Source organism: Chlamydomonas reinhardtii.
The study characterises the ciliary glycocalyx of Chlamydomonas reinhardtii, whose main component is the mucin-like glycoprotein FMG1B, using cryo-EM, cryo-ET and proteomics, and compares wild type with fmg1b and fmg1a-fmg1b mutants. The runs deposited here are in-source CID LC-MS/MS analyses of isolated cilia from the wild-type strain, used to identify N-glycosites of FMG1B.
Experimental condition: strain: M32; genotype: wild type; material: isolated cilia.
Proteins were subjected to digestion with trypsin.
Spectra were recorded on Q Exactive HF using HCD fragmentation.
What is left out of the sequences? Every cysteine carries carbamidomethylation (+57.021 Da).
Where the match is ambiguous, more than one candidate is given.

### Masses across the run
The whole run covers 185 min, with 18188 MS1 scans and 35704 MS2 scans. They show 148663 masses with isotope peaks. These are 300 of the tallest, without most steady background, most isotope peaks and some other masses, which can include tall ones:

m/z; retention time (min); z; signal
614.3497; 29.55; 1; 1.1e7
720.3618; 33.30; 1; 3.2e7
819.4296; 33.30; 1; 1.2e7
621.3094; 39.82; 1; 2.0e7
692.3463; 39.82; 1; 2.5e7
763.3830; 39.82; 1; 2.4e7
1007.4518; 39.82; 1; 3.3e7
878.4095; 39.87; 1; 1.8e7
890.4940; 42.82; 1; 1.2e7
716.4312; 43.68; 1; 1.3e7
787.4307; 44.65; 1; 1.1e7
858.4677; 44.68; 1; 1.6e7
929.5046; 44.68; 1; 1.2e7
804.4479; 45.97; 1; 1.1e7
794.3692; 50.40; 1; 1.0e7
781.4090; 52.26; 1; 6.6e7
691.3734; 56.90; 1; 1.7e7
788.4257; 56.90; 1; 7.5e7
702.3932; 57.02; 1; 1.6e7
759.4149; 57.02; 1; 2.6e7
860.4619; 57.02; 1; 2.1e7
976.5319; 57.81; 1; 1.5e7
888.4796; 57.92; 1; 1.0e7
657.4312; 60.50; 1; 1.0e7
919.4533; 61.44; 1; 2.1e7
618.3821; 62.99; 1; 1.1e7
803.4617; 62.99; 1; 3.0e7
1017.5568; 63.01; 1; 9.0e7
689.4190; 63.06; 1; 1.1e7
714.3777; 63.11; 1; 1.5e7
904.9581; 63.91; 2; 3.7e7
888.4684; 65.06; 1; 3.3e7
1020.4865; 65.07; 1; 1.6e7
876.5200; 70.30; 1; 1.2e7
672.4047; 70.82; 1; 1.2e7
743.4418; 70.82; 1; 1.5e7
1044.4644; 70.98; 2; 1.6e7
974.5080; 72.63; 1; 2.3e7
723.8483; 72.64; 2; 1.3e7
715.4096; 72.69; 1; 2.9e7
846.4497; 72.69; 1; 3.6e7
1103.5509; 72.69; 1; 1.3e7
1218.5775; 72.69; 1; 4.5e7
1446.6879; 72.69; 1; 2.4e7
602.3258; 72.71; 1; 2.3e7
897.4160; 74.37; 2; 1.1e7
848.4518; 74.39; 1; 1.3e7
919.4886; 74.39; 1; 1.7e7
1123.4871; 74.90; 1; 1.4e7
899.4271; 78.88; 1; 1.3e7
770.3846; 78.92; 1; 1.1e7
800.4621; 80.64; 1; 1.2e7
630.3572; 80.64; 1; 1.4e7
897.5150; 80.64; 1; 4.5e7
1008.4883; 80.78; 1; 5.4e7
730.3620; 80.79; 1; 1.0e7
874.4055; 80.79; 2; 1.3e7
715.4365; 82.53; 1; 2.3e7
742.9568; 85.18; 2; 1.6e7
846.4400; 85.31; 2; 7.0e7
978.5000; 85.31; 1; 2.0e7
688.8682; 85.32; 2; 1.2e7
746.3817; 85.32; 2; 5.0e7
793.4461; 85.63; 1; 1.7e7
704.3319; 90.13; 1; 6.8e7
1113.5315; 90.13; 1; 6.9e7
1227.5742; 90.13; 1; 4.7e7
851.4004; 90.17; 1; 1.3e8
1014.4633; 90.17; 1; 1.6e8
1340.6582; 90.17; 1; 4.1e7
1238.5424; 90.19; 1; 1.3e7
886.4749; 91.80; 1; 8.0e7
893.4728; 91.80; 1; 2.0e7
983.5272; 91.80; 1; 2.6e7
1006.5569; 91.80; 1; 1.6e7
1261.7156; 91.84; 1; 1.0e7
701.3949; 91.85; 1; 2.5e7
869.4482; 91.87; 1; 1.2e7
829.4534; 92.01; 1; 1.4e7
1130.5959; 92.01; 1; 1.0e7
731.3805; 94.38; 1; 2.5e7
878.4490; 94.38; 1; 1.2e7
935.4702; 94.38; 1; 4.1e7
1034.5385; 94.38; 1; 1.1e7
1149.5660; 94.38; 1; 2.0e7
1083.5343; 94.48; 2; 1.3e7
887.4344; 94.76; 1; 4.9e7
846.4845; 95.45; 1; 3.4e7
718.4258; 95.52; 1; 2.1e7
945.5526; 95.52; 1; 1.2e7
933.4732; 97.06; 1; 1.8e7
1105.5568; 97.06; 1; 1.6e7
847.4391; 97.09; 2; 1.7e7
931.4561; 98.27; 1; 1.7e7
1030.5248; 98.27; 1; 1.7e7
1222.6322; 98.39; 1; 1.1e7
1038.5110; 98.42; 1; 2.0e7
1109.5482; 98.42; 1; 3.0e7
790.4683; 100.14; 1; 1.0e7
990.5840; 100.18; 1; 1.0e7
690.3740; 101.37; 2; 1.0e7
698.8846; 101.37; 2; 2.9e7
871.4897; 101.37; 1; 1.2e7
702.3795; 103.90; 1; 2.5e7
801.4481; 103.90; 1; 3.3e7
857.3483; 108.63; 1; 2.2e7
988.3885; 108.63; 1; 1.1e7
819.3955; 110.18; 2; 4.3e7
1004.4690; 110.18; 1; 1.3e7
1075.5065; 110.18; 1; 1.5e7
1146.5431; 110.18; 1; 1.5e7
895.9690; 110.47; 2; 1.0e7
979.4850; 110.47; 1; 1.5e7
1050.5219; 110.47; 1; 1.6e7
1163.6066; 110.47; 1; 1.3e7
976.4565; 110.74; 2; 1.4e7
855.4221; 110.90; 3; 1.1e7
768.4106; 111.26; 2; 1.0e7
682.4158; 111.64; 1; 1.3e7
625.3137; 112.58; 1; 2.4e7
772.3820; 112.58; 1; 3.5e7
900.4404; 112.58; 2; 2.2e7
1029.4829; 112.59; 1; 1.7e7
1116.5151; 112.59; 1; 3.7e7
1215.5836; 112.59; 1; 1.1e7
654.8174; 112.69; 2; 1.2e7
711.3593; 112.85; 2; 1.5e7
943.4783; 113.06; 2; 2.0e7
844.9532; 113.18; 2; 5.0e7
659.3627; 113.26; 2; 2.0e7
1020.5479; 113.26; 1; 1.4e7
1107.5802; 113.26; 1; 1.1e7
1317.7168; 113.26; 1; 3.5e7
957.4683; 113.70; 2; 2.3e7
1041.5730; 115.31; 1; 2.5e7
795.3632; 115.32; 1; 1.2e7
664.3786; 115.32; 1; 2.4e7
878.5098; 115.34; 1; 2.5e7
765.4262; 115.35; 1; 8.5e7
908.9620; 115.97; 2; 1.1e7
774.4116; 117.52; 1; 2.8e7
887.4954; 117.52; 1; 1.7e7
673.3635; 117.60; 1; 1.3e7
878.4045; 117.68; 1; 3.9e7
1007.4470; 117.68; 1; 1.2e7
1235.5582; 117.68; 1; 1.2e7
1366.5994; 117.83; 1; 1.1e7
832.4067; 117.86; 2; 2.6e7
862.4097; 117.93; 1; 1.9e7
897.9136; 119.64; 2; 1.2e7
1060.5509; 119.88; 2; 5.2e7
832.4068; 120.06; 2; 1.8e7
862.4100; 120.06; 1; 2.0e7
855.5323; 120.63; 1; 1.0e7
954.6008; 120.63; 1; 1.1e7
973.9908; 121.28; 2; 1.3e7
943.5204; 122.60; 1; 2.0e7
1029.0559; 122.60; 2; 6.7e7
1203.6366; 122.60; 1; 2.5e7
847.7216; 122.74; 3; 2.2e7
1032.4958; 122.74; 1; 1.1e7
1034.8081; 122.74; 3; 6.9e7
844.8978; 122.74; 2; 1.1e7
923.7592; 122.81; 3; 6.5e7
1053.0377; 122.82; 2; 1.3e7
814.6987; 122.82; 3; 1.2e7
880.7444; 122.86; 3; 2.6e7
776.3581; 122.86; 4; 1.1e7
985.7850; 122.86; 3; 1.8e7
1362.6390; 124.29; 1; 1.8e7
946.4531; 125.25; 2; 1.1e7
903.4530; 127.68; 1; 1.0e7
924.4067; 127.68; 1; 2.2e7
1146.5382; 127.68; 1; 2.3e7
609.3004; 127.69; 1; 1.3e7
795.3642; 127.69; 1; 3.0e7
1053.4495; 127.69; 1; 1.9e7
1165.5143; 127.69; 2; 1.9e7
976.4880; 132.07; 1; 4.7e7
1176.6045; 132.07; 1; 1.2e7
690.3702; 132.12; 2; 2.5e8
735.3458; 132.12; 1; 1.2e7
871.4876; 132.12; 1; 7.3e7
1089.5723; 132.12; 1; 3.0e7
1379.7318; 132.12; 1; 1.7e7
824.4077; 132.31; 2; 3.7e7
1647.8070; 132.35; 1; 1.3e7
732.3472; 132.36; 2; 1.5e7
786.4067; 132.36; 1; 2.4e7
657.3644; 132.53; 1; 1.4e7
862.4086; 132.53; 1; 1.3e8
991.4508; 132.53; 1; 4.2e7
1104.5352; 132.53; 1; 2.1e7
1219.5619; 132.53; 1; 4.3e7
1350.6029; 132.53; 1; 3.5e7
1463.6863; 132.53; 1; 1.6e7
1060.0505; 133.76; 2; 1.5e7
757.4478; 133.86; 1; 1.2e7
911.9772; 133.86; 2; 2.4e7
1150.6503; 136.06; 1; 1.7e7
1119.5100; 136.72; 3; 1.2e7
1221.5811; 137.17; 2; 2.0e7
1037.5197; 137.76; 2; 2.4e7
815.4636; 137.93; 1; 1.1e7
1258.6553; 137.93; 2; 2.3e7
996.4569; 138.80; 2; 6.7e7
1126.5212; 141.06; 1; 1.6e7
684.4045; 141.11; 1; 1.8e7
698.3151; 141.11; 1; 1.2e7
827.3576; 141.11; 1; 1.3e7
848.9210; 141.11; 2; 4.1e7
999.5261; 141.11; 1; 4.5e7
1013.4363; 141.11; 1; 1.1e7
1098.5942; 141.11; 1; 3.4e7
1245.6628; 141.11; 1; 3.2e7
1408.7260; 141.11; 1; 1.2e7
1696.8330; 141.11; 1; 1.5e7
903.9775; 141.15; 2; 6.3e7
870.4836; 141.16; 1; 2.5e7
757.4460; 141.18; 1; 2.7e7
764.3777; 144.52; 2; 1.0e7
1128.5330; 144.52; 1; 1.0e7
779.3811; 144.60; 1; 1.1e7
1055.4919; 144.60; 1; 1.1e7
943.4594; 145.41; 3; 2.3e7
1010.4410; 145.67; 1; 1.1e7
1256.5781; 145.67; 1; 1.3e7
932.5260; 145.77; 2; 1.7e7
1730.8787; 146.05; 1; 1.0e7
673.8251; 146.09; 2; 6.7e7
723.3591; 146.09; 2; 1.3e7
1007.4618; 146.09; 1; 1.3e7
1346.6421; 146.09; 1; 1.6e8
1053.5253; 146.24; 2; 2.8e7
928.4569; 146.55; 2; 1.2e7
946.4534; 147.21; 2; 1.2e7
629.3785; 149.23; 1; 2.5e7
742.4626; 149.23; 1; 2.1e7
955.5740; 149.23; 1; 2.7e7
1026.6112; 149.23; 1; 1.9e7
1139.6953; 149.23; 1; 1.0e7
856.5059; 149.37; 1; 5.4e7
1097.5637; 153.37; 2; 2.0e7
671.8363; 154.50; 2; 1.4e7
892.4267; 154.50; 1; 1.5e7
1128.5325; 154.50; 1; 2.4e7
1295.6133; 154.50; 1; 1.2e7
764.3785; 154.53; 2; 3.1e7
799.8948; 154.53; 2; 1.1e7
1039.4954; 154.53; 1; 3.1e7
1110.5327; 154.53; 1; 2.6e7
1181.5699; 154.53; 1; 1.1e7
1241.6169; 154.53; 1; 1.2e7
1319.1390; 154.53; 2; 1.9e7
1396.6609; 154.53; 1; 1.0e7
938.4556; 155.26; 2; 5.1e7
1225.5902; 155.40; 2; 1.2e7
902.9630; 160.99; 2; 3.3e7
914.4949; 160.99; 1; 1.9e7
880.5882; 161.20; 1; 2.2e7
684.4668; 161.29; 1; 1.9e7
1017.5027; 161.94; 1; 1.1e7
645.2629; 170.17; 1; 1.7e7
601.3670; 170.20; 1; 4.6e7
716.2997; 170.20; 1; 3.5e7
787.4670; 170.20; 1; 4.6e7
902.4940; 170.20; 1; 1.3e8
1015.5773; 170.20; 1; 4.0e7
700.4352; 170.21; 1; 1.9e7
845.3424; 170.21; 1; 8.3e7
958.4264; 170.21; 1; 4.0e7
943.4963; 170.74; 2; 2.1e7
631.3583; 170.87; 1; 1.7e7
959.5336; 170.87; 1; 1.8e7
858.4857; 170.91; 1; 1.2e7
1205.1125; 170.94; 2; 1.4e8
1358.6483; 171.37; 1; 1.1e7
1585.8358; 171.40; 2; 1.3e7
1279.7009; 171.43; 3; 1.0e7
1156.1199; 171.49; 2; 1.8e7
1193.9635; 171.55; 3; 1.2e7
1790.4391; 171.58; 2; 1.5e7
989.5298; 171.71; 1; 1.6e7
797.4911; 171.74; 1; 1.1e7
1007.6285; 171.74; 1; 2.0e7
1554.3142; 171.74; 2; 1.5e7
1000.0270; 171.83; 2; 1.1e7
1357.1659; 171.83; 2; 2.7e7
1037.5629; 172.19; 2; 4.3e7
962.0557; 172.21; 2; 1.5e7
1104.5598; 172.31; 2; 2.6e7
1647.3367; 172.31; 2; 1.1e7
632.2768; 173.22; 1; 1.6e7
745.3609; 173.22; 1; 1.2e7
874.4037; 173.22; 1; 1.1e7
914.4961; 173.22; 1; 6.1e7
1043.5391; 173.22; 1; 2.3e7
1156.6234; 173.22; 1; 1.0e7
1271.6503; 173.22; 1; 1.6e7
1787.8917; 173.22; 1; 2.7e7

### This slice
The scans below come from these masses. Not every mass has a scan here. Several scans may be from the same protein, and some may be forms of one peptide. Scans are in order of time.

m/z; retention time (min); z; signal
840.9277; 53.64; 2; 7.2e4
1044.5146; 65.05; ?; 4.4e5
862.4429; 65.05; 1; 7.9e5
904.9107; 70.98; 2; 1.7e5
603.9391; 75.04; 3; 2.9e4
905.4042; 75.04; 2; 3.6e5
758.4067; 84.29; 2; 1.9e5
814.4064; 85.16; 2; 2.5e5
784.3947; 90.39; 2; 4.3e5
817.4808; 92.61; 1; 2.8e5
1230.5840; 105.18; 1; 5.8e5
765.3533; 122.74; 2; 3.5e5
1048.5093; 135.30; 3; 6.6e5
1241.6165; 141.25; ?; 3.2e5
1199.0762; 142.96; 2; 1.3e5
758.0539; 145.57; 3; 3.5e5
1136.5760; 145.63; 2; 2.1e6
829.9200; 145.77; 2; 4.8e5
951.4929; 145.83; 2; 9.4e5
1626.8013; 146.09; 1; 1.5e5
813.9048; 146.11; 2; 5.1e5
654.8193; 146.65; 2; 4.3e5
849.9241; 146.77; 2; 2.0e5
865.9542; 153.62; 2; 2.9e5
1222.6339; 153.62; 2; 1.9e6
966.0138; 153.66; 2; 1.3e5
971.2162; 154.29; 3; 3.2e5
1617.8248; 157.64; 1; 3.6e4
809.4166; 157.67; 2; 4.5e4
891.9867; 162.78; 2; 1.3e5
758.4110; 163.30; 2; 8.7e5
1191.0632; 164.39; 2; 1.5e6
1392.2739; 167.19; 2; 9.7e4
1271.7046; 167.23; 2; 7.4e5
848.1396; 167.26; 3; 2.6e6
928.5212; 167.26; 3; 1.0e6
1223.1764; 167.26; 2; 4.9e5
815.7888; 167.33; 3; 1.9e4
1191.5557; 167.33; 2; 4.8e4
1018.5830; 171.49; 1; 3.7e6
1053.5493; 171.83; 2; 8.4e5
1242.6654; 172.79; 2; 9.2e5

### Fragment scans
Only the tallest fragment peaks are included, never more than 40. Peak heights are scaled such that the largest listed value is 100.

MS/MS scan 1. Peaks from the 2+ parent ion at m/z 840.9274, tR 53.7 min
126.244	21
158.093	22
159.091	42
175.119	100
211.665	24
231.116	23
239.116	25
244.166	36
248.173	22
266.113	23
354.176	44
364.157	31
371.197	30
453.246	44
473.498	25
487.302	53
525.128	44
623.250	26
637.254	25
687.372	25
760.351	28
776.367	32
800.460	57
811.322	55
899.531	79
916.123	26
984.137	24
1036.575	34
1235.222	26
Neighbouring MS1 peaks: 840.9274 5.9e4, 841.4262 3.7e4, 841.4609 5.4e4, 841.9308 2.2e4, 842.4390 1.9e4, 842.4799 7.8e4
Interpreted peaks:
  899.53 y8
  800.46 y7
  487.30 y4
  159.09 imm W
  244.17 y2
  1036.58 y9
  687.37 y6
Potential peptides:
1) WDNQTHVIAESRPK (confidence 0.90)
Protein: Uncharacterized protein (CHLRE_09g392282v5, A0A2K3DE97)

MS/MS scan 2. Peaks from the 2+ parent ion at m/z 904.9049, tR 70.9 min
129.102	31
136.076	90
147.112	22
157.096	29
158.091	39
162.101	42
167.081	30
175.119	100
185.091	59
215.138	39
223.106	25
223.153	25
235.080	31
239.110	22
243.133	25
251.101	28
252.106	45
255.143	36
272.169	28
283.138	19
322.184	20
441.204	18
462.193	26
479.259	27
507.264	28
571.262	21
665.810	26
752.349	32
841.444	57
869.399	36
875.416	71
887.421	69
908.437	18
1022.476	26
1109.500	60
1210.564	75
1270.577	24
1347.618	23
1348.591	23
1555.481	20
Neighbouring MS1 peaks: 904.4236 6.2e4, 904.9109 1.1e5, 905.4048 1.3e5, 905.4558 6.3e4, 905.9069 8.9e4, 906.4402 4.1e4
Interpreted peaks:
  175.12 y1
  136.08 imm Y
  1210.56 y11
  1109.50 y10
  185.09 b2
  252.11 NH internal
  158.09 y1-NH3
  752.35 y6
  167.08 b2-H2O
  157.10 a2
  251.10 SY internal
  507.26 y4
  1022.48 y9
  462.19 b4
  665.81 y12-NH3++
  223.11 SY-CO internal
  1347.62 y12
  239.11 HT internal
  322.18 y2
  908.44 y8
Potential peptides:
1) PSYNHTSNGVNMANFR (confidence 0.90)
Protein: Tektin (CHLREDRAFT_24358, A8J8F6)

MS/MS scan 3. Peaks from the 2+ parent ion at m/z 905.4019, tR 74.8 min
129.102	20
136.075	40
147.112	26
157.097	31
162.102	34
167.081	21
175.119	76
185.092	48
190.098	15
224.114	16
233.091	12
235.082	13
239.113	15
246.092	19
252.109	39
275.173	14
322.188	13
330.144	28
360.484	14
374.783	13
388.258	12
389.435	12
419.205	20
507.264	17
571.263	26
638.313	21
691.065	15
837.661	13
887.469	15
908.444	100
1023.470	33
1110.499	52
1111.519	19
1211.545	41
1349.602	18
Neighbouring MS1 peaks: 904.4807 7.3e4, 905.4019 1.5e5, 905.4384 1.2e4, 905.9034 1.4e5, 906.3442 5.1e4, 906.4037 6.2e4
Against scan 2, the neutral mass is about 0.99 Da heavier. The peaks in common include that scan's b2, y1, y2, y4 and y8. Shifted by that mass: that scan's y9 to 1023.47, y10 to 1110.50, y11 to 1211.55.
Interpreted peaks:
  908.44 y8
  175.12 y1
  1110.50 y10
  185.09 b2
  1211.55 y11
  136.08 imm Y
  252.11 NH internal
  1023.47 y9
  157.10 a2
  330.14 b3-H2O
  167.08 b2-H2O
  638.31 y5
  419.21 y3-NH3
  246.09 NM internal
  507.26 y4
  224.11 NH-CO internal
  239.11 HT internal
  322.19 y2
Potential peptides:
1) PSYNHTSN(deam)GVNMANFR (confidence 0.98)
Protein: Tektin (CHLREDRAFT_24358, A8J8F6)

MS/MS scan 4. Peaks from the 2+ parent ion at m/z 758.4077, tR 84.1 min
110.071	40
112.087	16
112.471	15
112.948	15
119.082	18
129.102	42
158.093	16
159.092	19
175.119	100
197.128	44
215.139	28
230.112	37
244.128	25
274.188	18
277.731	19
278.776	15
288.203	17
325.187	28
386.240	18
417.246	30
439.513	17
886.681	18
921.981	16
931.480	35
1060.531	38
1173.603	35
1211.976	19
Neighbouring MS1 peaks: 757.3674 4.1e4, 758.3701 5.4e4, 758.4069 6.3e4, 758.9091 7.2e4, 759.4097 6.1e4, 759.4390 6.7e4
Interpreted peaks:
  175.12 y1
  197.13 b2-H2O
  1060.53 y9
  230.11 TQ internal
  931.48 y8
  1173.60 y10
  417.25 y3
  325.19 b3-H2O
  215.14 b2
  244.13 KD internal
  158.09 y1-NH3
  112.09 imm R-NH3
Potential peptides:
1) ITQLEGDVKDLER (confidence 0.99)
Protein: 28 kDa inner dynein arm light chain, axonemal (IDA4, Q39604)

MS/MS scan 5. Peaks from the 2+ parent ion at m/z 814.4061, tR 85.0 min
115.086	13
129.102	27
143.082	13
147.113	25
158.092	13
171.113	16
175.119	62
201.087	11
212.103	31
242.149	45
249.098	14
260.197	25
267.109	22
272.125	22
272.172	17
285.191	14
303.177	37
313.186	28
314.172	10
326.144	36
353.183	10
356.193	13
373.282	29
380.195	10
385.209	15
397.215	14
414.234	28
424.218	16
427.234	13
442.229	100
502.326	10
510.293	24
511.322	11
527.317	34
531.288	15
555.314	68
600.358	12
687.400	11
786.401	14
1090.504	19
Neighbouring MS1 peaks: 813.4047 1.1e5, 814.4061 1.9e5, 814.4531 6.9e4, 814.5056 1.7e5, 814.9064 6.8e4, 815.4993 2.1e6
Interpreted peaks:
  175.12 y1
  303.18 y3
  326.14 b3
  212.10 b2
  414.23 NVLS internal
  1090.50 y11
  531.29 y5
  158.09 y1-NH3
Potential peptides:
1) PNNVLSANATDLDAGR (confidence 0.60)
Protein: Uncharacterized protein (CHLRE_14g613600v5, A0A2K3CXG4), if the peptide is right

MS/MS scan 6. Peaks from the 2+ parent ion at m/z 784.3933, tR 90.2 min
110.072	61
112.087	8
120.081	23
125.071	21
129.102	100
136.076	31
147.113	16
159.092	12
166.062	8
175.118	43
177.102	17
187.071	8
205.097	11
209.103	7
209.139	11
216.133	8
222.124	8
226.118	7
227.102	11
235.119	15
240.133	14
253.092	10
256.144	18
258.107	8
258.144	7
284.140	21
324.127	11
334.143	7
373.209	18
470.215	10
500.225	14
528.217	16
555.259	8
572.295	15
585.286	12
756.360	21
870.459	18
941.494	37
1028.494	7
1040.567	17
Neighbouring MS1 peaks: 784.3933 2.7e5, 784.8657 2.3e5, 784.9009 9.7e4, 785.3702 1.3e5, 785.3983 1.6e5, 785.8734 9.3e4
Interpreted peaks:
  110.07 imm H
  175.12 y1
  941.49 y8
  136.08 imm Y
  120.08 imm F
  870.46 y7
  1040.57 y9
  177.10 a2
  528.22 b5
  235.12 PH internal
  572.30 y4
  500.23 a5
  205.10 b2
  253.09 DH internal
  112.09 imm R-NH3
  555.26 y4-NH3
  187.07 AD internal
Potential peptides:
1) GFADHVAANLPHYR (confidence 0.90)
Protein: Uncharacterized protein (CHLRE_09g392282v5, A0A2K3DE97)

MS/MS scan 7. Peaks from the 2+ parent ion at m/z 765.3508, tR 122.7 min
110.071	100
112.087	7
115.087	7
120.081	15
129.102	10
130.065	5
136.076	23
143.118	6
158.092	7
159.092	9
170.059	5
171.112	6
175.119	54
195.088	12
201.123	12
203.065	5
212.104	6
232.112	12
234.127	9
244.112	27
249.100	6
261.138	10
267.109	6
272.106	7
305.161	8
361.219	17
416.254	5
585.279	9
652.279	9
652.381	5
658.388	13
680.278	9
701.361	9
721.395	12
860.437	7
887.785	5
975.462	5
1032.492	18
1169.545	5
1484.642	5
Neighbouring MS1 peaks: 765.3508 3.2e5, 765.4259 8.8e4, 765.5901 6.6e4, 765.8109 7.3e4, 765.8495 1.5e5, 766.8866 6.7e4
Interpreted peaks: no ion series assigned
Potential peptides: unknown

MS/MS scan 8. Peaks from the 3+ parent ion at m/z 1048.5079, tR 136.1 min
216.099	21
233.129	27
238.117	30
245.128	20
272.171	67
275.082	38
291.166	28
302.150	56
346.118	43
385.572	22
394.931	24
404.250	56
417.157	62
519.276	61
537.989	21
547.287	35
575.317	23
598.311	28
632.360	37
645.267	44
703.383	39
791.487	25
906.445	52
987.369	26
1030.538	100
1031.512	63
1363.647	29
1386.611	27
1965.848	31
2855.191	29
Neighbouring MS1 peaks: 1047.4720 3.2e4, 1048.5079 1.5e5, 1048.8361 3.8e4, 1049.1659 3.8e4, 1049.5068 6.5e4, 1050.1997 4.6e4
Interpreted peaks:
  519.28 y4
  632.36 y5
  245.13 y2-NH3
Potential peptides:
1) GLVVMSPELEGVAYSMYDN(deam)QVPELWASR at M+2 (confidence 0.25)
2) GASPAQPHPASAGTAAGAGAGVQTM(ox)ISEGHERR (confidence 0.15)
3) GLVVMSPELEGVAYSMYDNQVPELWASR at M+3 (confidence 0.10)
4) GLVVMSPELEGVAYSMYDNQ(deam)VPELWASR at M+2 (confidence 0.05)
Protein: Uncharacterized protein (CHLRE_09g392282v5, A0A2K3DE97), if the peptide is right

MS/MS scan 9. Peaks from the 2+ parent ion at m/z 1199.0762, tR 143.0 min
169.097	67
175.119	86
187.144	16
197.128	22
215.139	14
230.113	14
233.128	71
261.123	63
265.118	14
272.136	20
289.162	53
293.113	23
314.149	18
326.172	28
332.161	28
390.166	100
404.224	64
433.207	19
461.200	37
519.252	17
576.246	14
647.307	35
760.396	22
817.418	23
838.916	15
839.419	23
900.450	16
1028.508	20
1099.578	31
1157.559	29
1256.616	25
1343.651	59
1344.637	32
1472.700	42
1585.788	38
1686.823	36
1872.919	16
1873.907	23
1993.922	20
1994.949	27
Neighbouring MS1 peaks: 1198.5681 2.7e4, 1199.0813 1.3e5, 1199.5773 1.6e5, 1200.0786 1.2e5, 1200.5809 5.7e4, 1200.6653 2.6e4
Interpreted peaks:
  390.17 PYE internal
  175.12 y1
  169.10 b2
  1343.65 y13-CH4SO
  289.16 y2
  1472.70 y14-CH4SO
  1585.79 y15-CH4SO
  461.20 b4
  1686.82 y16-CH4SO
  647.31 y6
  1157.56 y11-CH4SO
  332.16 b3
  1256.62 y12-CH4SO
  1873.91 y17-CH4SO 13C
  817.42 y8
  760.40 y7
  272.14 y2-NH3
  1028.51 y10-CH4SO
  433.21 a4
  314.15 b3-H2O
  519.25 y4
  1872.92 y17-CH4SO
  900.45 y9-CH4SO
  576.25 PYEW internal
  230.11 GAT internal
Potential peptides:
1) APYEWTLESVEQM(ox)GLGATENR (confidence 0.90)
Protein: Tektin (CHLREDRAFT_24358, A8J8F6)

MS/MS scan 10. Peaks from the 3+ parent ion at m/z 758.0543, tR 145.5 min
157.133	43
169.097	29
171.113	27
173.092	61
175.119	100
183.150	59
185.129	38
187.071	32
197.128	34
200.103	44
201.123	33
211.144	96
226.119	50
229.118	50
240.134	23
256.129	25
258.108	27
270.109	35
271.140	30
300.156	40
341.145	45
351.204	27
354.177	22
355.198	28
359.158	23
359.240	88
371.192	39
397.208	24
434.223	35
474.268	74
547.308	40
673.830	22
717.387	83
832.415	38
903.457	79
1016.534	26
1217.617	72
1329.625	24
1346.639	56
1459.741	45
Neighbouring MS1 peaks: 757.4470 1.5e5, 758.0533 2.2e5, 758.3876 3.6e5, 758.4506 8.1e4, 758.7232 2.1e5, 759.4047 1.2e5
Interpreted peaks:
  175.12 y1
  359.24 y3
  717.39 y6
  903.46 y8
  474.27 y4
  1217.62 y11
  173.09 AT internal
  229.12 LD internal
  1459.74 y13
  200.10 AQ internal
  157.13 AL-CO internal
  300.16 ALD internal
  371.19 b4
  832.42 y7
  185.13 AL internal
  201.12 LD-CO internal
  187.07 DA internal
  271.14 AAQ internal
  1016.53 y9
  1329.63 y12-NH3
  359.16 DKD internal
  673.83 y12++
Potential peptides:
1) AALDATAAQLESNIADKDDALR (confidence 0.98)
Protein: Tektin (CHLREDRAFT_24358, A8J8F6)

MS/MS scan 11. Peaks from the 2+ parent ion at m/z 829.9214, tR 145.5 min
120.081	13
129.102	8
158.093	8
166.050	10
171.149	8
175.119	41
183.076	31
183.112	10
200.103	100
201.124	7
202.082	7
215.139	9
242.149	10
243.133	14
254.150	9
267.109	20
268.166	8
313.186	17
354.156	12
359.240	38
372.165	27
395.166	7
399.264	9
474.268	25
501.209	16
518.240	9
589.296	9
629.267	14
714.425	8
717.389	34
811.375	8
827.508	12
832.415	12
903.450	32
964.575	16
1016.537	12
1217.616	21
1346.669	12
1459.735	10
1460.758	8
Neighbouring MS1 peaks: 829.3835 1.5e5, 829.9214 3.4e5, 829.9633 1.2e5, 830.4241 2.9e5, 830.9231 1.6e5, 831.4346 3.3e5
Relative to scan 10, this peptide measures about 613.31 Da lighter. Recurring here: that scan's y3, y4, y6, y7, y8, y9, y11 and y13.
Interpreted peaks:
  200.10 b2
  175.12 y1
  359.24 y3
  717.39 y6
  903.45 y8
  183.08 b2-NH3
  474.27 y4
  1217.62 y11
  313.19 b3
  243.13 LE internal
  832.42 y7
  1016.54 y9
  1459.74 y13
  242.15 QL internal
  215.14 LE-CO internal
  589.30 y5
  158.09 y1-NH3
  202.08 SN internal
Potential peptides:
1) AQLESNIADKDDALR (confidence 0.99)
Protein: Tektin (CHLREDRAFT_24358, A8J8F6)

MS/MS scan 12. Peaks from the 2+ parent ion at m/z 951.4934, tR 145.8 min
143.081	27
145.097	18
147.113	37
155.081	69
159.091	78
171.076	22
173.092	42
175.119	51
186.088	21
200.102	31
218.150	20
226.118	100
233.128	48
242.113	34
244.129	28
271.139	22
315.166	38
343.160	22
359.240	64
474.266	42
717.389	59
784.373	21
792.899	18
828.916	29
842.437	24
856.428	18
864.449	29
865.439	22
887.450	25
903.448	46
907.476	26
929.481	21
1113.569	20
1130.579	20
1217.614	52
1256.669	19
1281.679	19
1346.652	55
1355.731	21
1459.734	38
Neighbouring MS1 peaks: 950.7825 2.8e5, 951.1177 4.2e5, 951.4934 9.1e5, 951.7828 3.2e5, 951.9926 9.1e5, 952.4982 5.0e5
Against scan 11, this peptide measures about 243.14 Da heavier. Recurring here: scan 11's y1, y3, y4, y6, y8, y11 and y13.
Interpreted peaks:
  226.12 b3-H2O
  155.08 b2-H2O
  359.24 y3
  717.39 y6
  1346.65 y12
  1217.61 y11
  175.12 y1
  903.45 y8
  173.09 b2
  474.27 y4
  1459.73 y13
  315.17 b4
  200.10 AQ internal
  244.13 b3
  143.08 AA internal
  865.44 y16++
  271.14 AAQ internal
  1130.58 y10
  145.10 a2
  856.43 y16-H2O++
Potential peptides:
1) ATAAQLESNIADKDDALR (confidence 0.99)
Protein: Tektin (CHLREDRAFT_24358, A8J8F6)

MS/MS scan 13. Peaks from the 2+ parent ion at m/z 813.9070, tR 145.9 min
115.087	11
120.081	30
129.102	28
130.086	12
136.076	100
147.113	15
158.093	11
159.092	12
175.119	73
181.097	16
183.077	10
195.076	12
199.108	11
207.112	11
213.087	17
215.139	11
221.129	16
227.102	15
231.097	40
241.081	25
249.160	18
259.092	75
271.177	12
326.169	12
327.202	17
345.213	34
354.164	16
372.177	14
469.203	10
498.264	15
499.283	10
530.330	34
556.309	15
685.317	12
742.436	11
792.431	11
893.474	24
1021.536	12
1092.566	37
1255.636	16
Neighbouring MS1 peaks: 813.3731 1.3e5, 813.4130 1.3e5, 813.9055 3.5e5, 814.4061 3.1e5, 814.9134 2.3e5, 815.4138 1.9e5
Interpreted peaks:
  136.08 imm Y
  259.09 b2
  175.12 y1
  231.10 a2
  1092.57 y9
  530.33 y4
  120.08 imm F
  241.08 b2-H2O
  893.47 y7
  354.16 b3-H2O
  1255.64 y10
  372.18 b3
  271.18 y2-NH3
  1021.54 y8
  158.09 y1-NH3
  792.43 y6
Potential peptides:
1) EELYAQTFDELIR (confidence 0.99)
Protein: 28 kDa inner dynein arm light chain, axonemal (IDA4, Q39604)

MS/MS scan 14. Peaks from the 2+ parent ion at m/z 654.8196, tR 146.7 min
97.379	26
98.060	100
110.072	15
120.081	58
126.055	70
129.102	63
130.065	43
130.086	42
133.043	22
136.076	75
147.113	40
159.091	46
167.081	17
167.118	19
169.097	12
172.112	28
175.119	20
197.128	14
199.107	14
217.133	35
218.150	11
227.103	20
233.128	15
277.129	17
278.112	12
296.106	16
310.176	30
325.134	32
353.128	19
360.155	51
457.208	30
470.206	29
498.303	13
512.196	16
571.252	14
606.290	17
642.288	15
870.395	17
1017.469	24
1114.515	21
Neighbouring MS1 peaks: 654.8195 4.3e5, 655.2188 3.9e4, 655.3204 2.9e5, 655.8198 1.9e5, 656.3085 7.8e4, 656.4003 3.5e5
Interpreted peaks:
  136.08 imm Y
  129.10 y1-H2O
  120.08 imm F
  360.16 PFD internal
  130.09 y1-NH3
  147.11 y1
  310.18 y2
  457.21 PPFD internal
  470.21 y3
  1017.47 y8
  133.04 imm C(cam)
  1114.52 y9
  167.12 a2
  870.40 y7
  606.29 y10++
  642.29 y5
  571.25 y4
Potential peptides:
1) PPPFDLATCYK (confidence 0.99)
Protein: Uncharacterized protein (CHLRE_09g392282v5, A0A2K3DE97)

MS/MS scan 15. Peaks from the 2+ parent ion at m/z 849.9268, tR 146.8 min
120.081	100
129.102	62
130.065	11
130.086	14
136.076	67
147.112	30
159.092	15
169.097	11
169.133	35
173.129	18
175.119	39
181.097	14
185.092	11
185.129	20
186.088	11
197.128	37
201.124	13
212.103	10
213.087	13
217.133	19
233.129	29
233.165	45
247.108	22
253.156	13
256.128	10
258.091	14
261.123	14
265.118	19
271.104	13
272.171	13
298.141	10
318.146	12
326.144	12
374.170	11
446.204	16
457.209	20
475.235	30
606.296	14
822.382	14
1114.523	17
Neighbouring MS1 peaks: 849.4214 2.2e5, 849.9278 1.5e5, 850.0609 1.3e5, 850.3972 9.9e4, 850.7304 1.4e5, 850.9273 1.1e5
Interpreted peaks:
  120.08 imm F
  136.08 imm Y
  129.10 y1-H2O
  233.17 a2
  147.11 y1
  457.21 PPFD internal
  1114.52 y9
  446.20 LATC internal
  130.09 y1-NH3
  606.30 y10++
Potential peptides:
1) FIEPPPFDLATCYK at M+1 (confidence 0.50)
Protein: Uncharacterized protein (CHLRE_09g392282v5, A0A2K3DE97), if the peptide is right

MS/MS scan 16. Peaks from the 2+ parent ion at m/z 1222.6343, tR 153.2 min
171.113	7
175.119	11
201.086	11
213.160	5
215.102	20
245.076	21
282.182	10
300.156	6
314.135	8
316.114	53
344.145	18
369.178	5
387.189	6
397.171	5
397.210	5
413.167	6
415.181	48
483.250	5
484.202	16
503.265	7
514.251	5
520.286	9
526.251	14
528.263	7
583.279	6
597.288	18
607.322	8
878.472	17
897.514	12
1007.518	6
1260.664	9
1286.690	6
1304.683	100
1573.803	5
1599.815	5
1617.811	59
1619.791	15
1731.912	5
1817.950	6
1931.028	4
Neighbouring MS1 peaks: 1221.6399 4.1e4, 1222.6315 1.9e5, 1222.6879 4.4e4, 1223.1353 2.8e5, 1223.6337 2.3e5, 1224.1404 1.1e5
Interpreted peaks:
  1304.68 y12
  1617.81 y15
  316.11 DEA internal
  415.18 b4
  245.08 DE internal
  215.10 b2
  344.15 b3
  878.47 y8
  175.12 y1
  201.09 EA internal
  520.29 y4
  607.32 y5
  314.14 PTD internal
  171.11 AV internal
  503.27 y4-NH3
  387.19 a4
  1007.52 y9
  300.16 EAV internal
  514.25 b5
  213.16 VL internal
  397.17 b4-H2O
  1931.03 y18
Potential peptides:
1) VDEAVLSIPTDPTVEGTLSPTFR (confidence 0.99)
Protein: Tektin (CHLREDRAFT_24358, A8J8F6)

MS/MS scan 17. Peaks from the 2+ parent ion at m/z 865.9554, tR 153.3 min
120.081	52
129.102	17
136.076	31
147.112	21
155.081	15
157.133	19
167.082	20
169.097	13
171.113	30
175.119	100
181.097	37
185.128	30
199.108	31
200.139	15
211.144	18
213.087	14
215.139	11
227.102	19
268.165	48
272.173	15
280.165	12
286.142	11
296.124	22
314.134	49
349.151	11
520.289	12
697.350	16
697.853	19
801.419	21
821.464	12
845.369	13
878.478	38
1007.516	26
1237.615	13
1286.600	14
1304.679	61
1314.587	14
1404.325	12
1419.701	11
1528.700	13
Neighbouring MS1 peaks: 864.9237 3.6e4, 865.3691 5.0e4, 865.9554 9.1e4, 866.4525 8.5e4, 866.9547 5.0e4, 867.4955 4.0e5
Compared with scan 16, the neutral mass is about 713.36 Da lighter. The two peak together, so the shorter may have broken off the longer in the ion source. The peaks in common include scan 16's y1, y4, y8, y9 and y12.
Interpreted peaks:
  175.12 y1
  1304.68 y12
  120.08 imm F
  314.13 PTD internal
  878.48 y8
  1007.52 y9
  296.12 PTD-H2O internal
  211.14 b2
  520.29 y4
  821.46 y7
  286.14 VEG internal
  1419.70 y13
Potential peptides:
1) IPTDPTVEGTLSPTFR (confidence 0.99)
Protein: Tektin (CHLREDRAFT_24358, A8J8F6)

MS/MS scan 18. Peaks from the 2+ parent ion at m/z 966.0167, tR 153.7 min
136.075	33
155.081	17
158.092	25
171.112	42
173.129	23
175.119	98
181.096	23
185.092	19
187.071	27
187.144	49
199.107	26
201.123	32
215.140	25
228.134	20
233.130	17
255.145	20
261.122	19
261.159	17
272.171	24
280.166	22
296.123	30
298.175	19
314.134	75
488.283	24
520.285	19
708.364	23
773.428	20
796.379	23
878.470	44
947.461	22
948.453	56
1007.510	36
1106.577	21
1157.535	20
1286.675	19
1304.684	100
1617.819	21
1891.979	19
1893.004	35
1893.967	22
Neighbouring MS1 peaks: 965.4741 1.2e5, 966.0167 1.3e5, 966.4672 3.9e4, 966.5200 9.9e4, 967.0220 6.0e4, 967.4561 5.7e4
Relative to scan 17, the neutral mass is about 200.12 Da heavier. Shared peaks include that scan's y1, y4, y8, y9 and y12.
Interpreted peaks:
  1304.68 y12
  175.12 y1
  314.13 PTD internal
  878.47 y8
  1007.51 y9
  201.12 b2
  296.12 PTD-H2O internal
  158.09 y1-NH3
  173.13 a2
  280.17 SIP-H2O internal
  1617.82 y15
  1106.58 y10
  520.29 y4
  1286.68 y12-H2O
  298.18 SIP internal
Potential peptides:
1) LSIPTDPTVEGTLSPTFR (confidence 0.90)
Protein: Tektin (CHLREDRAFT_24358, A8J8F6)

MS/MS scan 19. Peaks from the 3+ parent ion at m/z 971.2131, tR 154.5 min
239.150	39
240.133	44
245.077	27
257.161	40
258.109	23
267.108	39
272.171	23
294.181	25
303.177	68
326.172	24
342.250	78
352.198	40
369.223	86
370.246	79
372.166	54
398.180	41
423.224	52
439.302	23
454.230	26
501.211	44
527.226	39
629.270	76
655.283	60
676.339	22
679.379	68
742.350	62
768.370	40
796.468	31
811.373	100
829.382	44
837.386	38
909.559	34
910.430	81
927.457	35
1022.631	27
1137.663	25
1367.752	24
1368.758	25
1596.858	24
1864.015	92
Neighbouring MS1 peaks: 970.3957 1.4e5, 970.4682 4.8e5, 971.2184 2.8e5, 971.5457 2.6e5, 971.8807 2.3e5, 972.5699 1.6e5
Interpreted peaks:
  1864.02 y17
  369.22 y3
  370.25 b4
  342.25 a4
  679.38 PPVEQK internal
  423.22 PPVE internal
  240.13 b3-NH3
  352.20 y3-NH3
  257.16 b3
  239.15 b3-H2O
  909.56 y8
  796.47 y7
  1022.63 y9
  454.23 PVEQ internal
  1368.76 y12 13C
  1137.66 y10
  294.18 PPV internal
  326.17 PVE internal
  1367.75 y12
  1596.86 y14
  272.17 y2
Potential peptides:
1) KGALPPVEQKPGLTQTEDILNSILPPR (confidence 0.90)
Protein: 28 kDa inner dynein arm light chain, axonemal (IDA4, Q39604)

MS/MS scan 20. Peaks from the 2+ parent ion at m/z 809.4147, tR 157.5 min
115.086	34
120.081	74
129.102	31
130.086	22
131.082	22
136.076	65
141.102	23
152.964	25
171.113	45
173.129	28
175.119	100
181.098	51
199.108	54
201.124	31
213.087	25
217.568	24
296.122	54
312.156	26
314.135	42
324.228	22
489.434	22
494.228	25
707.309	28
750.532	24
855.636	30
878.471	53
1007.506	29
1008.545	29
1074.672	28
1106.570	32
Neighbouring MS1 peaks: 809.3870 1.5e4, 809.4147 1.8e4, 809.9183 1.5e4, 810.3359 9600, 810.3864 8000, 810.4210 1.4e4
Compared with scan 17, the neutral mass is about 113.08 Da lighter. Shared peaks include that scan's y1, y8 and y9.
Interpreted peaks:
  175.12 y1
  120.08 imm F
  296.12 b3-H2O
  199.11 b2
  878.47 y8
  181.10 b2-H2O
  171.11 a2
  314.14 b3
  1106.57 y10
  201.12 TV internal
  1007.51 y9
  173.13 TV-CO internal
  494.23 b5-H2O
  213.09 DP internal
Potential peptides:
1) PTDPTVEGTLSPTFR (confidence 0.90)
Protein: Tektin (CHLREDRAFT_24358, A8J8F6)

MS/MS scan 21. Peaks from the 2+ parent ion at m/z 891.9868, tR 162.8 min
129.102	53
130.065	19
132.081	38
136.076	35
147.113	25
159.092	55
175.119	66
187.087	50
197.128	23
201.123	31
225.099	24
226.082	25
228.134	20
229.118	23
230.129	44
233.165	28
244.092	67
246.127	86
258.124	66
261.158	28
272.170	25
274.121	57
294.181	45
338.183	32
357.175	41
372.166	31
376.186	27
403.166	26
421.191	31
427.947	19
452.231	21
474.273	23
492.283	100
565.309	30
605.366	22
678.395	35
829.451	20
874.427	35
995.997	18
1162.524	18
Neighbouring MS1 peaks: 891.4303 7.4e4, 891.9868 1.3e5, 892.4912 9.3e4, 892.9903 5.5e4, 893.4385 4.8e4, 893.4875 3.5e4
Interpreted peaks:
  492.28 y4
  258.12 b2
  159.09 imm W
  129.10 y1-H2O
  294.18 y2
  230.13 a2
  357.18 NEL internal
  338.18 LSH internal
  372.17 b3
  147.11 y1
  474.27 y4-H2O
  605.37 y5
  829.45 y7
Potential peptides:
1) AWNELLNLSHLPTFK (confidence 0.98)
Protein: Uncharacterized protein (CHLRE_09g392282v5, A0A2K3DE97)

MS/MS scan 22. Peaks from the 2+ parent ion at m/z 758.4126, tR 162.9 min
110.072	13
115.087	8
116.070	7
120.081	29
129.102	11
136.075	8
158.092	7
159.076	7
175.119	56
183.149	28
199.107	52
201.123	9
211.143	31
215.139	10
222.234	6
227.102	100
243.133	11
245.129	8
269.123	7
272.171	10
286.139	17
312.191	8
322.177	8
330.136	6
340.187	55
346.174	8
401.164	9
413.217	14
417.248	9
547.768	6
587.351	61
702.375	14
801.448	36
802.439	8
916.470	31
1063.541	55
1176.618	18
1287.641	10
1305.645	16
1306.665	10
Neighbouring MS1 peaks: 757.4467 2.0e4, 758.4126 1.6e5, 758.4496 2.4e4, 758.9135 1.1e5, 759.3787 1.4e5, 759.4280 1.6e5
Interpreted peaks:
  227.10 PE internal
  587.35 y5
  175.12 y1
  340.19 b3
  1063.54 y9
  199.11 PE-CO internal
  801.45 y7
  211.14 b2
  916.47 y8
  120.08 imm F
  183.15 a2
  1176.62 y10
  286.14 VDA internal
  1305.65 y11
  702.38 y6
  243.13 EL internal
  215.14 EL-CO internal
  1287.64 y11-H2O
  417.25 y3
  401.16 DVDA internal
  322.18 b3-H2O
  312.19 a3
  158.09 y1-NH3
Potential peptides:
1) LPELFDVDAVIER (confidence 0.99)
Protein: Uncharacterized protein (CHLRE_09g392282v5, A0A2K3DE97)

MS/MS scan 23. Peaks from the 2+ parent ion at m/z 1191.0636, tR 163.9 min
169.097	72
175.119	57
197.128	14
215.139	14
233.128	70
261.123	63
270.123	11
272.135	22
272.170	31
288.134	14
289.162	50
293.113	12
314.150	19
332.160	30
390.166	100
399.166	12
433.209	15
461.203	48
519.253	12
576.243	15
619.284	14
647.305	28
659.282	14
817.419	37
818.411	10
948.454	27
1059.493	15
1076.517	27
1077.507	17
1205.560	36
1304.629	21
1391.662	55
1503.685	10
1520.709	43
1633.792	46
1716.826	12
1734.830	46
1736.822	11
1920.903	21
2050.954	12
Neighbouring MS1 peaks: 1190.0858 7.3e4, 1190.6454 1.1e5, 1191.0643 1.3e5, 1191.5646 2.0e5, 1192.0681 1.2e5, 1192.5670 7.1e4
Compared with scan 9, the neutral mass is about 16.03 Da lighter. The peaks in common include scan 9's b2, b3, b4, y1, y2, y4, y6 and y8.
Interpreted peaks:
  390.17 PYE internal
  169.10 b2
  233.13 PY-CO internal
  261.12 PY internal
  175.12 y1
  1391.66 y13
  289.16 y2
  461.20 b4
  1734.83 b15
  1633.79 y15
  1520.71 y14
  817.42 y8
  1205.56 y11
  332.16 b3
  647.31 y6
  1076.52 y10
  948.45 y9
  272.14 y2-NH3
  1920.90 y17
  1304.63 y12
  314.15 b3-H2O
  1077.51 b9
  433.21 a4
  1059.49 b9-H2O
  576.24 PYEW internal
  288.13 WT internal
  197.13 TL-H2O internal
  215.14 TL internal
  519.25 y4
  293.11 YE internal
  270.12 WT-H2O internal
  1503.69 y14-NH3
Potential peptides:
1) APYEWTLESVEQMGLGATENR (confidence 0.99)
Protein: Tektin (CHLREDRAFT_24358, A8J8F6)

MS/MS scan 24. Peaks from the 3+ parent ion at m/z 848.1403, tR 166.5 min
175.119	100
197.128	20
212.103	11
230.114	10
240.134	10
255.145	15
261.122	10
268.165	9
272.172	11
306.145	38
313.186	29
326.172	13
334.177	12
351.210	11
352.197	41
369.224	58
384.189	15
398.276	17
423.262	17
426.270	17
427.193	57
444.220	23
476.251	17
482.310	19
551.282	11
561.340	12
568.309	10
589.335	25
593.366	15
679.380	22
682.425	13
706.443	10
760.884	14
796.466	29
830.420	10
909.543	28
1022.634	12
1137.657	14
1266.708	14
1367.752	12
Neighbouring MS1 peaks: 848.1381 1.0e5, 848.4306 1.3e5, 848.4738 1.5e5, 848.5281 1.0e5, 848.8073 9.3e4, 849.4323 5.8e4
Compared with scan 19, the neutral mass is about 369.22 Da lighter. Recurring here: scan 19's y2, y3, y7, y8, y9, y10 and y12.
Interpreted peaks:
  175.12 y1
  369.22 y3
  352.20 y3-NH3
  796.47 y7
  909.54 y8
  679.38 b6
  197.13 PV internal
  482.31 y4
  255.15 y2-NH3
  1266.71 y11
  760.88 b14++
  1137.66 y10
  682.43 y6
  326.17 PVE internal
  1367.75 y12
  1022.63 y9
  212.10 TQ-H2O internal
  551.28 b5
  272.17 y2
  230.11 TQ internal
  268.17 PGL internal
Potential peptides:
1) PPVEQKPGLTQTEDILNSILPPR (confidence 0.98)
Protein: 28 kDa inner dynein arm light chain, axonemal (IDA4, Q39604)

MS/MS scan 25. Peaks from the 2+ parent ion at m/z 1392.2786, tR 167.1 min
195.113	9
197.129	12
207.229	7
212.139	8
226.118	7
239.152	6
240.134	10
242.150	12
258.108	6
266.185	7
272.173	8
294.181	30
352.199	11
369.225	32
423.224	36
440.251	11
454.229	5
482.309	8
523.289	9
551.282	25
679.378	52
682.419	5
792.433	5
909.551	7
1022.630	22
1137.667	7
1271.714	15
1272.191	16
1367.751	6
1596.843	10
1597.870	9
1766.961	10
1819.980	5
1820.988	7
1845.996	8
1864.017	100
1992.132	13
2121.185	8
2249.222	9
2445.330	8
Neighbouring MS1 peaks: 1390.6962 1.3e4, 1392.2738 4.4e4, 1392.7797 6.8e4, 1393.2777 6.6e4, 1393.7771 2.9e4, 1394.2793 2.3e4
Compared with scan 19, the neutral mass is about 128.07 Da lighter. Shared peaks include that scan's y2, y3, y8, y9, y10, y12, y14 and y17.
Interpreted peaks:
  1864.02 y17
  679.38 PPVEQK internal
  423.22 PPVE internal
  369.23 y3
  294.18 PPV internal
  551.28 PPVEQ internal
  1022.63 y9
  1271.71 y23++
  1992.13 y18
  197.13 PV internal
  242.15 b3
  352.20 y3-NH3
  1596.84 y14
  1766.96 y16
  195.11 PP internal
  2249.22 y20
  1846.00 y17-H2O
  2445.33 y22
  482.31 y4
  272.17 y2
  1137.67 y10
  909.55 y8
  1367.75 y12
  258.11 EQ internal
  682.42 y6
  454.23 PVEQ internal
  792.43 b8
Potential peptides:
1) GALPPVEQKPGLTQTEDILNSILPPR (confidence 0.99)
Protein: 28 kDa inner dynein arm light chain, axonemal (IDA4, Q39604)

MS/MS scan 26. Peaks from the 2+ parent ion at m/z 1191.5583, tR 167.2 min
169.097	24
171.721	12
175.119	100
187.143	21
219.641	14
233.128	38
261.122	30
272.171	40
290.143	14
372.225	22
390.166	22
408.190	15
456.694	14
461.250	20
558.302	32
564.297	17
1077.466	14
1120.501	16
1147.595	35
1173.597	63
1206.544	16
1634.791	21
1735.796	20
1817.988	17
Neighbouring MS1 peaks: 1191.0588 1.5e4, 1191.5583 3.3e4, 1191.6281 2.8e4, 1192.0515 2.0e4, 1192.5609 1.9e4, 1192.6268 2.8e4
Compared with scan 23, this peptide measures about 0.99 Da heavier. The peaks in common include that scan's b2 and y1. Shifted by that mass: scan 23's y2 to 290.14, y11 to 1206.54, y15 to 1634.79.
Interpreted peaks:
  175.12 y1
  169.10 b2
  390.17 PYE internal
  1634.79 y15
  1735.80 y16
  1206.54 y11
  290.14 y2
Potential peptides:
1) APYEWTLESVEQMGLGATEN(deam)R (confidence 0.80)
Protein: Tektin (CHLREDRAFT_24358, A8J8F6), if the peptide is right

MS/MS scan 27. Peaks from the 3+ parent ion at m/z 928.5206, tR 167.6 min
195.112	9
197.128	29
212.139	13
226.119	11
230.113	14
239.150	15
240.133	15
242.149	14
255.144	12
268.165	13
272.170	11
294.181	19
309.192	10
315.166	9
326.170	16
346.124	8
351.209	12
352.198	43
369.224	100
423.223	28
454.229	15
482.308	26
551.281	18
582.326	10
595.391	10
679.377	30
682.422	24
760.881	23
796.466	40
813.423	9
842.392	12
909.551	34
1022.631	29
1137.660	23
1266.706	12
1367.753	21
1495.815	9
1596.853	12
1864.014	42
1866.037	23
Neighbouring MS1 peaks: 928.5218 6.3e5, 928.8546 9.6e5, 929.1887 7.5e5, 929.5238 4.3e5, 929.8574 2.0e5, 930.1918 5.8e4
Same neutral mass as scan 25, in a different charge state and at about the same time. Shared peaks include scan 25's y4, y6, y8, y9, y10, y12, y14 and y17.
Interpreted peaks:
  369.22 y3
  352.20 y3-NH3
  1864.01 y17
  796.47 y7
  909.55 y8
  679.38 PPVEQK internal
  197.13 PV internal
  1022.63 y9
  423.22 PPVE internal
  482.31 y4
  682.42 y6
  1137.66 y10
  1367.75 y12
  294.18 PPV internal
  551.28 PPVEQ internal
  326.17 PVE internal
  454.23 PVEQ internal
  242.15 b3
  230.11 TQ internal
  268.17 PGL internal
  1266.71 y11
  255.14 y2-NH3
  1596.85 y14
  272.17 y2
  582.33 PVEQK internal
  595.39 y5
  315.17 LNS internal
  1495.82 y13
  195.11 PP internal
  346.12 TED internal
Potential peptides:
1) GALPPVEQKPGLTQTEDILNSILPPR (confidence 0.99)
Protein: 28 kDa inner dynein arm light chain, axonemal (IDA4, Q39604)

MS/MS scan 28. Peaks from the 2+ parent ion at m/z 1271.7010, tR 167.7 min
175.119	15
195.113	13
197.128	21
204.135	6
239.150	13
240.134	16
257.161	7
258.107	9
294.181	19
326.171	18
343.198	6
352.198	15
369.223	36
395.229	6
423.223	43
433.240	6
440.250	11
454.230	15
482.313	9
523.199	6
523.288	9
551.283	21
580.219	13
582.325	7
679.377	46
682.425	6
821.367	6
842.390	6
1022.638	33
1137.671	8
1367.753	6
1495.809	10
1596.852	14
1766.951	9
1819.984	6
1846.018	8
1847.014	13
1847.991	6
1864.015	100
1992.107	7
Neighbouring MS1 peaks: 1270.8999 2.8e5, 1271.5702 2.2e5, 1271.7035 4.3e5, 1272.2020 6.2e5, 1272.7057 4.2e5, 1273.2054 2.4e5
Same neutral mass as scan 24, in a different charge state. Shared peaks include that scan's b6, y1, y3, y4, y6, y9, y10 and y12.
Interpreted peaks:
  1864.02 y17
  679.38 b6
  423.22 b4
  369.22 y3
  1022.64 y9
  197.13 PV internal
  551.28 b5
  294.18 b3
  326.17 PVE internal
  454.23 PVEQ internal
  175.12 y1
  352.20 y3-NH3
  1596.85 y14
  195.11 b2
  1847.01 y17-H2O 13C
  1495.81 y13
  523.29 a5
  1766.95 y16
  258.11 EQ internal
  482.31 y4
  1137.67 y10
  1846.02 y17-H2O
  1992.11 y18
  257.16 QK internal
  582.33 PVEQK internal
  343.20 LTQ internal
  395.23 a4
  682.43 y6
  1367.75 y12
Potential peptides:
1) PPVEQKPGLTQTEDILNSILPPR (confidence 0.99)
Protein: 28 kDa inner dynein arm light chain, axonemal (IDA4, Q39604)

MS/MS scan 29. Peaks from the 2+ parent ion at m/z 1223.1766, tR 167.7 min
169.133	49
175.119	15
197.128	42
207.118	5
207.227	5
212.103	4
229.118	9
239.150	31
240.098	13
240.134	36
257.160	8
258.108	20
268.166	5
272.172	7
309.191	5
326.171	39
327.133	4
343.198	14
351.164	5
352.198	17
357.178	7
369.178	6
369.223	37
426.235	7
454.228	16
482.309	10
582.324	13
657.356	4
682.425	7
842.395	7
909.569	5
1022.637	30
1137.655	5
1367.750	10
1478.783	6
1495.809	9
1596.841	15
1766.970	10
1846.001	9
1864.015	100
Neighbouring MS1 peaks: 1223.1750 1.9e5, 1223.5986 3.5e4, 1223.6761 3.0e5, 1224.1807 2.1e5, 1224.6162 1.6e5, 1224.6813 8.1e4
Against scan 28, this peptide measures about 97.05 Da lighter. Recurring here: that scan's y4, y6, y9, y10, y12, y13, y16 and y17. Moved by the same mass: scan 28's b3 to 197.13 (b2 here), b4 to 326.17 (b3 here), b5 to 454.23 (b4 here), b6 to 582.32 (b5 here).
Interpreted peaks:
  1864.02 y17
  169.13 a2
  197.13 b2
  326.17 b3
  369.22 y3
  1022.64 y9
  258.11 EQ internal
  352.20 y3-NH3
  454.23 b4
  175.12 y1
  343.20 LTQ internal
  240.10 EQ-H2O internal
  582.32 b5
  1766.97 y16
  1367.75 y12
  482.31 y4
  1495.81 y13
  229.12 VE internal
  1846.00 y17-H2O
  257.16 QK internal
  682.43 y6
  357.18 VEQ internal
  426.24 a4
  272.17 y2
  1478.78 y13-NH3
  1137.66 y10
  268.17 PGL internal
Potential peptides:
1) PVEQKPGLTQTEDILNSILPPR (confidence 0.99)
Protein: 28 kDa inner dynein arm light chain, axonemal (IDA4, Q39604)

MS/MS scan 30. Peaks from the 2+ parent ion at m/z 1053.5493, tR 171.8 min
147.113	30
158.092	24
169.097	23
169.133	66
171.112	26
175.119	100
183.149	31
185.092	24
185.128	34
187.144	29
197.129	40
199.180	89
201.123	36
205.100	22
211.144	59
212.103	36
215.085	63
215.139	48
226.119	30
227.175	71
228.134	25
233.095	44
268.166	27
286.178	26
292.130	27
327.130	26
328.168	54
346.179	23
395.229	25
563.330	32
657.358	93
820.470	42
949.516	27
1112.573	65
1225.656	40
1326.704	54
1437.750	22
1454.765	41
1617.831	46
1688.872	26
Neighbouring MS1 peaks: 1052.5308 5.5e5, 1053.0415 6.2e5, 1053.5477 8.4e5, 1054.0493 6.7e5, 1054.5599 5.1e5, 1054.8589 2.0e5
Interpreted peaks:
  175.12 y1
  1112.57 y10
  215.09 b2-H2O
  1326.70 y12
  328.17 b3-H2O
  215.14 TI internal
  1617.83 y14
  233.10 b2
  820.47 y8
  1454.77 y13
  197.13 TI-H2O internal
  1225.66 y11
  185.13 IA internal
  563.33 y5
  187.14 TI-CO internal
  268.17 TIA-H2O internal
  292.13 YQ internal
  949.52 y9
  286.18 TIA internal
  1688.87 y15
  171.11 AV internal
  158.09 y1-NH3
  346.18 b3
  205.10 a2
  1437.75 y13-NH3
Potential peptides:
1) MTIAAYQTLYESAVAFGIR at M+1 (confidence 0.99)
Protein: 28 kDa inner dynein arm light chain, axonemal (IDA4, Q39604)

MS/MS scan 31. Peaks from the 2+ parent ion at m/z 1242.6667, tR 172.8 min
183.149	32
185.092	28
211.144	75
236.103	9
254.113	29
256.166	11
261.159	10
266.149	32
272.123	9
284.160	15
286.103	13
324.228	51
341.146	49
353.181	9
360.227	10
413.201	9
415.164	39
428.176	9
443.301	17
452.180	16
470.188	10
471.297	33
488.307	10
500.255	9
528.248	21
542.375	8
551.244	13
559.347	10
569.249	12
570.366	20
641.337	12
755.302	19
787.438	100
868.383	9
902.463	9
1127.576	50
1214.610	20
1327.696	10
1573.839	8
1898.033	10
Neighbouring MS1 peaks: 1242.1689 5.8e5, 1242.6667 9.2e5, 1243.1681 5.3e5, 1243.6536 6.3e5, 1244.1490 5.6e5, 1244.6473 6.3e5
Interpreted peaks:
  787.44 y7
  324.23 PLI internal
  1127.58 y11
  341.15 PGAD internal
  415.16 ADPM internal
  471.30 PLIF internal
  266.15 PSV-H2O internal
  254.11 SSP-H2O internal
  528.25 PMADL internal
  570.37 PLIFV internal
  1214.61 y12
  284.16 PSV internal
  286.10 b3-H2O
  569.25 b6-H2O
  641.34 PMADLL internal
  1327.70 y13
  360.23 IFV internal
  470.19 b5-H2O
  559.35 y5
  488.31 y4
  272.12 SSP internal
  902.46 y8
  1573.84 y15
Potential peptides:
1) ESSPSVPLIFVLSPGADPMADLLK at M+1 (confidence 0.90)
Protein: Uncharacterized protein (CHLRE_09g392282v5, A0A2K3DE97)

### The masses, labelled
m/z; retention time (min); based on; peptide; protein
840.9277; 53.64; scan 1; WDNQTHVIAESRPK; Uncharacterized protein (A0A2K3DE97)
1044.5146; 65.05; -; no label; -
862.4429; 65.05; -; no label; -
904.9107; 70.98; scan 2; PSYNHTSNGVNMANFR; CHLREDRAFT_24358
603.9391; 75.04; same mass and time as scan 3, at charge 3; PSYNHTSN(deam)GVNMANFR; CHLREDRAFT_24358
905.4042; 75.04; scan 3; PSYNHTSN(deam)GVNMANFR; CHLREDRAFT_24358
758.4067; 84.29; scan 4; ITQLEGDVKDLER; IDA4
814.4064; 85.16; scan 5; PNNVLSANATDLDAGR (uncertain); Uncharacterized protein (A0A2K3CXG4), if the peptide is right
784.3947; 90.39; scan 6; GFADHVAANLPHYR; Uncharacterized protein (A0A2K3DE97)
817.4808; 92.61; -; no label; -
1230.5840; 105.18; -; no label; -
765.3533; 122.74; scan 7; no label; -
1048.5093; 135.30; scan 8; GLVVMSPELEGVAYSMYDN(deam)QVPELWASR at M+2 (only a guess); Uncharacterized protein (A0A2K3DE97), if the peptide is right
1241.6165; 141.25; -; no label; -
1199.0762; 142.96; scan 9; APYEWTLESVEQM(ox)GLGATENR; CHLREDRAFT_24358
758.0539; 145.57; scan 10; AALDATAAQLESNIADKDDALR; CHLREDRAFT_24358
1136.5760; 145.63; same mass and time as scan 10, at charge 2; AALDATAAQLESNIADKDDALR; CHLREDRAFT_24358
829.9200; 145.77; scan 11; AQLESNIADKDDALR; CHLREDRAFT_24358
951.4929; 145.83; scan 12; ATAAQLESNIADKDDALR; CHLREDRAFT_24358
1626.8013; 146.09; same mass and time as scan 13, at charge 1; EELYAQTFDELIR; IDA4
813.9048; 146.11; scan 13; EELYAQTFDELIR; IDA4
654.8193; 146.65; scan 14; PPPFDLATCYK; Uncharacterized protein (A0A2K3DE97)
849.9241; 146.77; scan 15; FIEPPPFDLATCYK at M+1 (only a guess); Uncharacterized protein (A0A2K3DE97), if the peptide is right
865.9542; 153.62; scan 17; IPTDPTVEGTLSPTFR; CHLREDRAFT_24358
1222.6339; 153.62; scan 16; VDEAVLSIPTDPTVEGTLSPTFR; CHLREDRAFT_24358
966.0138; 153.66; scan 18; LSIPTDPTVEGTLSPTFR; CHLREDRAFT_24358
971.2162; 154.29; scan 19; KGALPPVEQKPGLTQTEDILNSILPPR; IDA4
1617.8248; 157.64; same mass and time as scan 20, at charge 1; PTDPTVEGTLSPTFR; CHLREDRAFT_24358
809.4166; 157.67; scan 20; PTDPTVEGTLSPTFR; CHLREDRAFT_24358
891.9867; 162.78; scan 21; AWNELLNLSHLPTFK; Uncharacterized protein (A0A2K3DE97)
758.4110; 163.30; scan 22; LPELFDVDAVIER; Uncharacterized protein (A0A2K3DE97)
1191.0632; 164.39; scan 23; APYEWTLESVEQMGLGATENR; CHLREDRAFT_24358
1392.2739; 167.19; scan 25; GALPPVEQKPGLTQTEDILNSILPPR; IDA4
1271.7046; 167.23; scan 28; PPVEQKPGLTQTEDILNSILPPR; IDA4
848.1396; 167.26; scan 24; PPVEQKPGLTQTEDILNSILPPR; IDA4
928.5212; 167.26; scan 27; GALPPVEQKPGLTQTEDILNSILPPR; IDA4
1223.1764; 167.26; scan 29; PVEQKPGLTQTEDILNSILPPR; IDA4
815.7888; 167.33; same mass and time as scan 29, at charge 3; PVEQKPGLTQTEDILNSILPPR; IDA4
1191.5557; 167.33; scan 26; APYEWTLESVEQMGLGATEN(deam)R (uncertain); CHLREDRAFT_24358, if the peptide is right
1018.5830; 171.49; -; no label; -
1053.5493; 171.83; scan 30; MTIAAYQTLYESAVAFGIR at M+1; IDA4
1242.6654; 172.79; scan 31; ESSPSVPLIFVLSPGADPMADLLK at M+1; Uncharacterized protein (A0A2K3DE97)

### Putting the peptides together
- Scans 1, 6, 14, 21, 22 and 31: 6 peptides of Uncharacterized protein (CHLRE_09g392282v5, A0A2K3DE97). These scans cover residues 3458-3486, 3543-3577, 3888-3900 and 4066-4079 of its 4165 residues. Scans 8 and 15 may belong here too.
- Scans 2, 3, 9, 10, 11, 12, 16, 17, 18, 20 and 23: 9 peptides of Tektin (CHLREDRAFT_24358, A8J8F6). These scans cover residues 2-17, 32-52, 204-226 and 386-407 of its 482 residues. Scan 26 may belong here too.
- Scans 4, 13, 19, 24, 25, 27, 28, 29 and 30: 7 peptides of 28 kDa inner dynein arm light chain, axonemal (IDA4, Q39604). These scans cover residues 34-60, 109-121, 143-161 and 177-189 of its 253 residues.